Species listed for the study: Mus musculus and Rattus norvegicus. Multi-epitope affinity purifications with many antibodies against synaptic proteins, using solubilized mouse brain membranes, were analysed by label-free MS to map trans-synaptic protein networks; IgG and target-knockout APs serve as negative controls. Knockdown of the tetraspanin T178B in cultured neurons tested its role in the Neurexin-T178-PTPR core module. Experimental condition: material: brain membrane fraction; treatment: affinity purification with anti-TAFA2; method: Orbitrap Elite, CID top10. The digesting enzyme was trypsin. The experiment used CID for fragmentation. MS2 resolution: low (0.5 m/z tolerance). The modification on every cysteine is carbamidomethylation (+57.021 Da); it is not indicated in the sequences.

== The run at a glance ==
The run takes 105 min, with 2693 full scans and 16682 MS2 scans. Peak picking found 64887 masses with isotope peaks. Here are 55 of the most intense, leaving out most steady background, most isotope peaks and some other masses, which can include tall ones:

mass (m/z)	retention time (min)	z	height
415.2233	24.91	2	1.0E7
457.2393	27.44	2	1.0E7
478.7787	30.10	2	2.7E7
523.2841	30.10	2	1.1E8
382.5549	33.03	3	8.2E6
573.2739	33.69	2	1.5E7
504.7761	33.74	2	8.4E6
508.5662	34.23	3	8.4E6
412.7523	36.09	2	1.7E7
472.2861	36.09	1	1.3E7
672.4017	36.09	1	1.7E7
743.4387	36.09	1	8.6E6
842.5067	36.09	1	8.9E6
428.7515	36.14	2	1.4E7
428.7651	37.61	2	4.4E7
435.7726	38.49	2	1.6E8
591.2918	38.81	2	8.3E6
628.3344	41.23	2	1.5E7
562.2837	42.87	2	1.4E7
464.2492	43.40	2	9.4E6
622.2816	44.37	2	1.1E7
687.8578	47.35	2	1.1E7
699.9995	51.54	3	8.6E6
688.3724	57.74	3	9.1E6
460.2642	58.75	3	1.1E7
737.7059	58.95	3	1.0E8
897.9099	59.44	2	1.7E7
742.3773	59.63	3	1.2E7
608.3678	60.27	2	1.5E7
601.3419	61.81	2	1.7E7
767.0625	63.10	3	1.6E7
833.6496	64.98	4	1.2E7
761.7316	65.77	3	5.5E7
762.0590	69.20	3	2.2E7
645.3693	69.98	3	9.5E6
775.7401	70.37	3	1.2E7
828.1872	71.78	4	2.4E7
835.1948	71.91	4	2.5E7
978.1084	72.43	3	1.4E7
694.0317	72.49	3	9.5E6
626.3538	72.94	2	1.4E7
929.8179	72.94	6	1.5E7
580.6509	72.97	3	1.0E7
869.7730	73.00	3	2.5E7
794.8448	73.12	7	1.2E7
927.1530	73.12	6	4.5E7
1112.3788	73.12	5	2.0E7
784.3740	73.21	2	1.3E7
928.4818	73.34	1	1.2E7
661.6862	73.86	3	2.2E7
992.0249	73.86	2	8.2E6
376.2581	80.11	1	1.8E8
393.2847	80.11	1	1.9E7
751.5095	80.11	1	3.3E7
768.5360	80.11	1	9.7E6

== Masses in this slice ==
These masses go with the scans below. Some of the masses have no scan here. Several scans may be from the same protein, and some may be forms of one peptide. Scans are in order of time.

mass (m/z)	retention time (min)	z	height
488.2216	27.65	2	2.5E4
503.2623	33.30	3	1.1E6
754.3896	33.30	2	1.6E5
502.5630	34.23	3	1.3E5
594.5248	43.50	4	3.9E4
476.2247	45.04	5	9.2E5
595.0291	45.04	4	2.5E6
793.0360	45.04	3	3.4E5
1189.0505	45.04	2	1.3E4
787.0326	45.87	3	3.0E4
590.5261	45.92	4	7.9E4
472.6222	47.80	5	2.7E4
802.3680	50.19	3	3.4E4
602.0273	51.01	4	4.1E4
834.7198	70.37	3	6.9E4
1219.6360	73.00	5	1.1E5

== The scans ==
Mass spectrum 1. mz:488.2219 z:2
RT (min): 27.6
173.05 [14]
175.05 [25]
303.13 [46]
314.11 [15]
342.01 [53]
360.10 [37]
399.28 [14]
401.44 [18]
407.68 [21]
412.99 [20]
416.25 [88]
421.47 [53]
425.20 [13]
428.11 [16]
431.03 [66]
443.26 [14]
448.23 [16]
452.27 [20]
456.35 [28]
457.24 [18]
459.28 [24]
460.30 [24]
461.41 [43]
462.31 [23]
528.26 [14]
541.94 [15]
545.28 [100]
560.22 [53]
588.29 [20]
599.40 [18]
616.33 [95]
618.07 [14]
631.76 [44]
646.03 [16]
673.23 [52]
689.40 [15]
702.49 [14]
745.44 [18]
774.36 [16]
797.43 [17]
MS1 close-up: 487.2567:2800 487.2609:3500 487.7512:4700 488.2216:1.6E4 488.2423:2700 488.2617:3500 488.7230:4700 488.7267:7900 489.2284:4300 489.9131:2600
Ions assigned:
175.05	y1
303.13	y2
342.01	b3-H2O
360.10	b3
416.25	y3
431.03	b4
528.26	y4-NH3
545.28	y4
560.22	b5
616.33	y5
673.23	b6
745.44	y6
Leading candidate: [Formyl]-DSEAELQR, probability 0.85

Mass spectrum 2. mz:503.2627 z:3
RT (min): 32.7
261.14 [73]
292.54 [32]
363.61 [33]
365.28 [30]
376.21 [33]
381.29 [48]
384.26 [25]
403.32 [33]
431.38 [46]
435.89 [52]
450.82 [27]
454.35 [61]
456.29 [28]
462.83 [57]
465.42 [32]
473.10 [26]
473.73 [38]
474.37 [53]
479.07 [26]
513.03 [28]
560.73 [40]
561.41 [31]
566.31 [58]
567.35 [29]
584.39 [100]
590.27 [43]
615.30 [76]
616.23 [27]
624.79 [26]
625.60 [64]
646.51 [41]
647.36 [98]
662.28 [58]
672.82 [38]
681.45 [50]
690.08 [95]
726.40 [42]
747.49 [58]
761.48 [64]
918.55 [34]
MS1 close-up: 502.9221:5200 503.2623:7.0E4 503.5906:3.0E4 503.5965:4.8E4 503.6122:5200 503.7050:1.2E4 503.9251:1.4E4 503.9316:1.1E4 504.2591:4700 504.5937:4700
Ions assigned:
261.14	y2
365.28	b7-H2O++
376.21	y3
381.29	y7++
384.26	b4
431.38	b8++
450.82	b9-H2O++
462.83	y8++
513.03	y9++
584.39	b6
590.27	y5
624.79	y12-H2O++ or b12++
647.36	y6
681.45	b13++
747.49	b7
761.48	y7
918.55	b9
Leading candidate: KLAAVTYNGVDN[Deamidated]NK, probability 0.85 / KLAAVTYNGVDNN[Deamidated]K, probability 0.15

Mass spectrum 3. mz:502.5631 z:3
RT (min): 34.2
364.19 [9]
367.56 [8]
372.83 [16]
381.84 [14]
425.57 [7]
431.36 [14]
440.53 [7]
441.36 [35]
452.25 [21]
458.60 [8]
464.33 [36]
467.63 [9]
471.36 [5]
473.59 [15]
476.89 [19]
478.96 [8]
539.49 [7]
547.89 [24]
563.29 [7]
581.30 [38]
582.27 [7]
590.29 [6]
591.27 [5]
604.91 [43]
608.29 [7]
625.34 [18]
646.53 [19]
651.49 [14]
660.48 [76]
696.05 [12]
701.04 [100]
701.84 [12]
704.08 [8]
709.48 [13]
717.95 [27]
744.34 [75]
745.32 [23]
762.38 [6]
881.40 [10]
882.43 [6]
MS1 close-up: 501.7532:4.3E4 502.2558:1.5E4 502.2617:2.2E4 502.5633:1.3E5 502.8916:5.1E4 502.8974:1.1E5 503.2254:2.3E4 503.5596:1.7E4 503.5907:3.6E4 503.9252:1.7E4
Ions assigned:
372.83	y5++ or b7-H2O++
381.84	b7++
431.36	y10+++
441.36	y6++
452.25	y3
464.33	y11+++
547.89	y8++
563.29	y4-H2O
581.30	y4
582.27	y4 isotope
604.91	y9++
608.29	b6-NH3
625.34	b6
646.53	y10++
696.05	y11++
744.34	y5
745.32	y5 isotope
762.38	b7
881.40	y6
882.43	y6 isotope
Leading candidate: DVT[Dehydrated]NNVHYENYR, probability 0.85

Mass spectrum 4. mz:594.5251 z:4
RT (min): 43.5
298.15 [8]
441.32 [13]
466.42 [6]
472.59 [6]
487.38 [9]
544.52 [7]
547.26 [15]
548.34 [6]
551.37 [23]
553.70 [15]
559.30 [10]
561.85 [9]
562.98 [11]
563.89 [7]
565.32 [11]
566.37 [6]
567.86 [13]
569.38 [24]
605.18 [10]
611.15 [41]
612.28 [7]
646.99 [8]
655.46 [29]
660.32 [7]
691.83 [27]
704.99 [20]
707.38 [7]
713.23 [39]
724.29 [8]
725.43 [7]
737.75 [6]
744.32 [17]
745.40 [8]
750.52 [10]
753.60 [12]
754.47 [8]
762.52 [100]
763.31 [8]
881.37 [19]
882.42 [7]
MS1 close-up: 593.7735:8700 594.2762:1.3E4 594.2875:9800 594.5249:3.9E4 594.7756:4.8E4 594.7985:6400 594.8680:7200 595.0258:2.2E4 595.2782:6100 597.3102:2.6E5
Ions assigned:
441.32	y6++
551.37	y13+++
605.18	y9++
611.15	b5
612.28	b5 isotope
655.46	y10++
704.99	y11++
707.38	b6-NH3
713.23	y17-H2O+++
724.29	b6
744.32	y5
745.40	y5 isotope
762.52	y12++
881.37	y6
882.42	y6 isotope
Leading candidate: T[Dehydrated]HM[Oxidation]QDLKDVTNNVHYENYR, probability 0.45 / THM[Oxidation]QD[Dehydrated]LKDVTNNVHYENYR, probability 0.40

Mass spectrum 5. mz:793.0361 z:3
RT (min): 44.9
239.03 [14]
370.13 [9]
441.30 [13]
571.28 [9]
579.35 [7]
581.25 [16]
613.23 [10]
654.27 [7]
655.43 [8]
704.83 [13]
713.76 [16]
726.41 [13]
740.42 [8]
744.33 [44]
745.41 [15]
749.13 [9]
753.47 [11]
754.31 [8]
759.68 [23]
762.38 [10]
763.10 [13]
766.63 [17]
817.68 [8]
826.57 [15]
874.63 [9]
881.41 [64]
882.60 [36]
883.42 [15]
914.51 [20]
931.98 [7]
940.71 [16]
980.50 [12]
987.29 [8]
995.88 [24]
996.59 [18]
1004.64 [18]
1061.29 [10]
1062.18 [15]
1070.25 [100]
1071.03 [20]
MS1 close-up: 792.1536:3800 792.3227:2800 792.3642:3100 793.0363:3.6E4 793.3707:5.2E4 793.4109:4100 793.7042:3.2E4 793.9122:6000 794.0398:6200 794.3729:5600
Compared with scan 3, the neutral mass is about 871.42 Da heavier. Shared peaks include scan 3's y4, y5, y6 and y6++.
Ions assigned:
239.03	b2
370.13	b3
441.30	y6++
581.25	y4
613.23	b5
655.43	y10++
704.83	y11++
713.76	y17+++
726.41	b6
744.33	y5
745.41	y5 isotope
749.13	b13++
753.47	y12-H2O++ or y18-H2O+++
759.68	y18+++
762.38	y12++
817.68	b14++ or y13-H2O++
826.57	y13++
881.41	y6
882.60	y6 isotope
940.71	y15++
980.50	y7
1004.64	y16++
1070.25	y17++
Leading candidate: THMQDLKDVTNNVHYENYR, probability 0.99

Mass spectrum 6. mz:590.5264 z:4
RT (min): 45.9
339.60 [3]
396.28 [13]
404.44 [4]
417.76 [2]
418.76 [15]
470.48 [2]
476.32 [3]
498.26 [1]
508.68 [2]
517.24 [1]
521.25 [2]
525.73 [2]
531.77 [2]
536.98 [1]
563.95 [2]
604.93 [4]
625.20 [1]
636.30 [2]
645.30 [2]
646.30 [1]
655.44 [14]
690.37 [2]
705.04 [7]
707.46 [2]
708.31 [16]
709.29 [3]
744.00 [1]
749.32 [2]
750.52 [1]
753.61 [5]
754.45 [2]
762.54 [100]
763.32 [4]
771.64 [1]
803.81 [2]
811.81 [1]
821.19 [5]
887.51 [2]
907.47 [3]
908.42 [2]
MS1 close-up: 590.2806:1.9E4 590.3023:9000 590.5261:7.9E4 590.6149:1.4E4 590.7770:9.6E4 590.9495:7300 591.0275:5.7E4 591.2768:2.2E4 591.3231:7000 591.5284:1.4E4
Against scan 5, the neutral mass is about 18.01 Da lighter. Recurring here: that scan's y10++, y11++ and y12++. Moved by the same mass: that scan's b6 to 708.31.
Ions assigned:
418.76	b7++
476.32	b8++
604.93	y9++
655.44	y10++
705.04	y11++
708.31	b6
709.29	b6 isotope
762.54	y12++
Leading candidate: THMQD[Dehydrated]LKDVTNNVHYENYR, probability 0.55 / T[Dehydrated]HMQDLKDVTNNVHYENYR, probability 0.15 / THMQDLKD[Dehydrated]VTNNVHYENYR, probability 0.15

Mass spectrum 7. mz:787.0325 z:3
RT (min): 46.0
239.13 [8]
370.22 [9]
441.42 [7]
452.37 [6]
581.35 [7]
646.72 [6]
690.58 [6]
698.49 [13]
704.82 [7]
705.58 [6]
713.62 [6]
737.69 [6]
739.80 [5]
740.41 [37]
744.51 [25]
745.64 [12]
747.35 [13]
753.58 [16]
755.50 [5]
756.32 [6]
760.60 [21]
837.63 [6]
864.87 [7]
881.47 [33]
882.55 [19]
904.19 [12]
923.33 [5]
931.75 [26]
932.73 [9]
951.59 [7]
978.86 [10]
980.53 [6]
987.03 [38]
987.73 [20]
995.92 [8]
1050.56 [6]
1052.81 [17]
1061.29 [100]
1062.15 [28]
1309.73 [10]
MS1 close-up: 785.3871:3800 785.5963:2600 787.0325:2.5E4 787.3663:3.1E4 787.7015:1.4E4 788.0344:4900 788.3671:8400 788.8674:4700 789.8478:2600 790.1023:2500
Ions assigned:
239.13	b2
370.22	b3
441.42	y6++
452.37	y3
581.35	y4
690.58	b12++
704.82	y11++
739.80	b13++
744.51	y5
745.64	y5 isotope
753.58	y12-H2O++ or y18+++
881.47	y6
882.55	y6 isotope
931.75	y15++
951.59	b8
980.53	y7
1050.56	b9
1061.29	y17++
1309.73	y10
Leading candidate: THMQD[Dehydrated]LKDVTNNVHYENYR, probability 0.50 / THMQDLKD[Dehydrated]VTNNVHYENYR, probability 0.40

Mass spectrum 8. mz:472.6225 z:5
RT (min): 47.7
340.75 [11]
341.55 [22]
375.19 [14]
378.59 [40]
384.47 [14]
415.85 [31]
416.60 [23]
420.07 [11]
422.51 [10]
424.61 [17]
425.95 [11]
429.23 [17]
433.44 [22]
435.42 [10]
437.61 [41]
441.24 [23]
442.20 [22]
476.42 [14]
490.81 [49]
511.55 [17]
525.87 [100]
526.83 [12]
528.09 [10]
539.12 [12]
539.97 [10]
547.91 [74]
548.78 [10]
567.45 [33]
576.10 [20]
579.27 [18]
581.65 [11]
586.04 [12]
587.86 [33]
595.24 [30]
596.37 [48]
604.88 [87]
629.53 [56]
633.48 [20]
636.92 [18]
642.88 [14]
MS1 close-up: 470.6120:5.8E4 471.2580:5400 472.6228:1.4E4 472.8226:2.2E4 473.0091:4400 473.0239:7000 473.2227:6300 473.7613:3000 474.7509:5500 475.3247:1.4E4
Ions assigned:
476.42	b8++
525.87	b9++
547.91	y8++
595.24	b5
604.88	y9++
633.48	b11++
Leading candidate: T[Dehydrated]HMQDLKDVTNNVHYENYR, probability 0.40 / THMQD[Dehydrated]LKDVTNNVHYENYR, probability 0.35 / THMQDLKD[Dehydrated]VTNNVHYENYR, probability 0.10

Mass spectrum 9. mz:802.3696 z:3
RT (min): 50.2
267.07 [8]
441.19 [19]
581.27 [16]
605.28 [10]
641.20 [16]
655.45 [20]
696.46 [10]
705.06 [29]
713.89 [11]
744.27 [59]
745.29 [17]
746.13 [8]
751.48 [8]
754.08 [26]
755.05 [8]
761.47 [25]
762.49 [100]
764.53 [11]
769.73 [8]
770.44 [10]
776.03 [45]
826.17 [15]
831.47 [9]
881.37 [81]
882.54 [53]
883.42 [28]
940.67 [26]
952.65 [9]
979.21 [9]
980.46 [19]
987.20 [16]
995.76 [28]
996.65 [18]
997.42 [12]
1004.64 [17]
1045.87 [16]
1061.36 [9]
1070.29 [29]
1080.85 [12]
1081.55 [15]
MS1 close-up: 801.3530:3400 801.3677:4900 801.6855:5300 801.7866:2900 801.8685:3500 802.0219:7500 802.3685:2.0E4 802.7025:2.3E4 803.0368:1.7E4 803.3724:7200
Compared with scan 5, this peptide measures about 28.00 Da heavier. Shared peaks include scan 5's y6++, y7, y10++, y11++, y12++, y15++, y16++ and y17++. Moved by the same mass: that scan's b2 to 267.07, b5 to 641.20.
Ions assigned:
267.07	b2
441.19	y6++
581.27	y4
641.20	b5
655.45	y10++
705.06	y11++
744.27	y5
745.29	y5 isotope
762.49	y12++
831.47	b14++
881.37	y6
882.54	y6 isotope
940.67	y15++
980.46	y7
1004.64	y16++
1070.29	y17++
Leading candidate: [Formyl]-THMQDLKDVTNNVHYENYR, probability 0.80 / T[Formyl]HMQDLKDVTNNVHYENYR, probability 0.05

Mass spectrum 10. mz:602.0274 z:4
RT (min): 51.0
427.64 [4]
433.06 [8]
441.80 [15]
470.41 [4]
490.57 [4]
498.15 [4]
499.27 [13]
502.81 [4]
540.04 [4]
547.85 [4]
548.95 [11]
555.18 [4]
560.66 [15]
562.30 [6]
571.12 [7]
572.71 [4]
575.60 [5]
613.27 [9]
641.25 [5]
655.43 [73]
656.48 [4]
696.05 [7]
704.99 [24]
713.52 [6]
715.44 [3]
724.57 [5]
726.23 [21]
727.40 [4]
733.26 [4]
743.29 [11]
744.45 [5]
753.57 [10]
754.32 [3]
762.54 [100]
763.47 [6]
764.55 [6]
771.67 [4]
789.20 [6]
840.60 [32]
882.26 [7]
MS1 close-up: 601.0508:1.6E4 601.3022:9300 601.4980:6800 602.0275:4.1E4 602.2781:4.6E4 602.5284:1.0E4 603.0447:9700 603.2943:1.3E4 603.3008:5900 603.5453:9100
Relative to scan 5, this peptide measures about 27.99 Da heavier. Recurring here: scan 5's y10++ and y12++. Moved by the same mass: that scan's b5 to 641.25.
Ions assigned:
441.80	b7++
499.27	b8++
548.95	b9++
613.27	a5
641.25	b5
655.43	y10++
726.23	y5-H2O or a6
762.54	y12++
Leading candidate: [Formyl]-THMQDLKDVTNNVHYENYR, probability 0.55 / THMQDLK[Formyl]DVTNNVHYENYR, probability 0.30

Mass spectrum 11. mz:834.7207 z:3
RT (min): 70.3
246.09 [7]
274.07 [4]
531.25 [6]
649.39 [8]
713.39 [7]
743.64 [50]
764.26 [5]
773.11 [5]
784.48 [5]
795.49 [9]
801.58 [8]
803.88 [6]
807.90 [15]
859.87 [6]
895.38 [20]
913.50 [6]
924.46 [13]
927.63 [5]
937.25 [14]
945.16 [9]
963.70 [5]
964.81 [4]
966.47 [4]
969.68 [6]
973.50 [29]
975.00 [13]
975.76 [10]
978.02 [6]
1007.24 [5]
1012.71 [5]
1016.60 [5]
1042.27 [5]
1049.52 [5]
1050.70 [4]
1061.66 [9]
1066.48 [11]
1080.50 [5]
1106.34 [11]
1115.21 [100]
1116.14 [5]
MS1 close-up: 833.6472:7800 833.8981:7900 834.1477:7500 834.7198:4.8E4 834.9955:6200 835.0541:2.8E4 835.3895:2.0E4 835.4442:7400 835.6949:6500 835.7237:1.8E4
Ions assigned: no ion series assigned
Leading candidate: unidentified

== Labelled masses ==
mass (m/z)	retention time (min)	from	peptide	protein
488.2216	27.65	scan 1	[Formyl]-DSEAELQR	Septin7
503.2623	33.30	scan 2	KLAAVTYNGVDN[Deamidated]NK (site uncertain)	Septin7
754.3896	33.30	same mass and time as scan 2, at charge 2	KLAAVTYNGVDN[Deamidated]NK (site uncertain)	Septin7
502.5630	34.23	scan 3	DVT[Dehydrated]NNVHYENYR	Septin7
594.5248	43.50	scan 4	T[Dehydrated]HM[Oxidation]QDLKDVTNNVHYENYR (site uncertain)	Septin7
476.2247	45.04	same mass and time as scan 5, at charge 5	THMQDLKDVTNNVHYENYR	Septin7
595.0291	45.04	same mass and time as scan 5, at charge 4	THMQDLKDVTNNVHYENYR	Septin7
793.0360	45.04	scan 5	THMQDLKDVTNNVHYENYR	Septin7
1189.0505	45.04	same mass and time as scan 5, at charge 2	THMQDLKDVTNNVHYENYR	Septin7
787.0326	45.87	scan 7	THMQD[Dehydrated]LKDVTNNVHYENYR (site uncertain)	Septin7
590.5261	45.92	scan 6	THMQD[Dehydrated]LKDVTNNVHYENYR (site uncertain)	Septin7
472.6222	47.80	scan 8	T[Dehydrated]HMQDLKDVTNNVHYENYR (site uncertain)	Septin7
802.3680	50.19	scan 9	[Formyl]-THMQDLKDVTNNVHYENYR (site uncertain)	Septin7
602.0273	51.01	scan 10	[Formyl]-THMQDLKDVTNNVHYENYR (site uncertain)	Septin7
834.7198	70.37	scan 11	no label	-
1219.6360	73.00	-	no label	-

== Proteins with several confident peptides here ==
- Scans 1, 2, 3, 4, 5, 6, 7, 8, 9 and 10: 4 peptides of Septin-7 (Septin7, O55131). These scans cover residues 291-309, 312-325 and 373-380 of its 436 residues.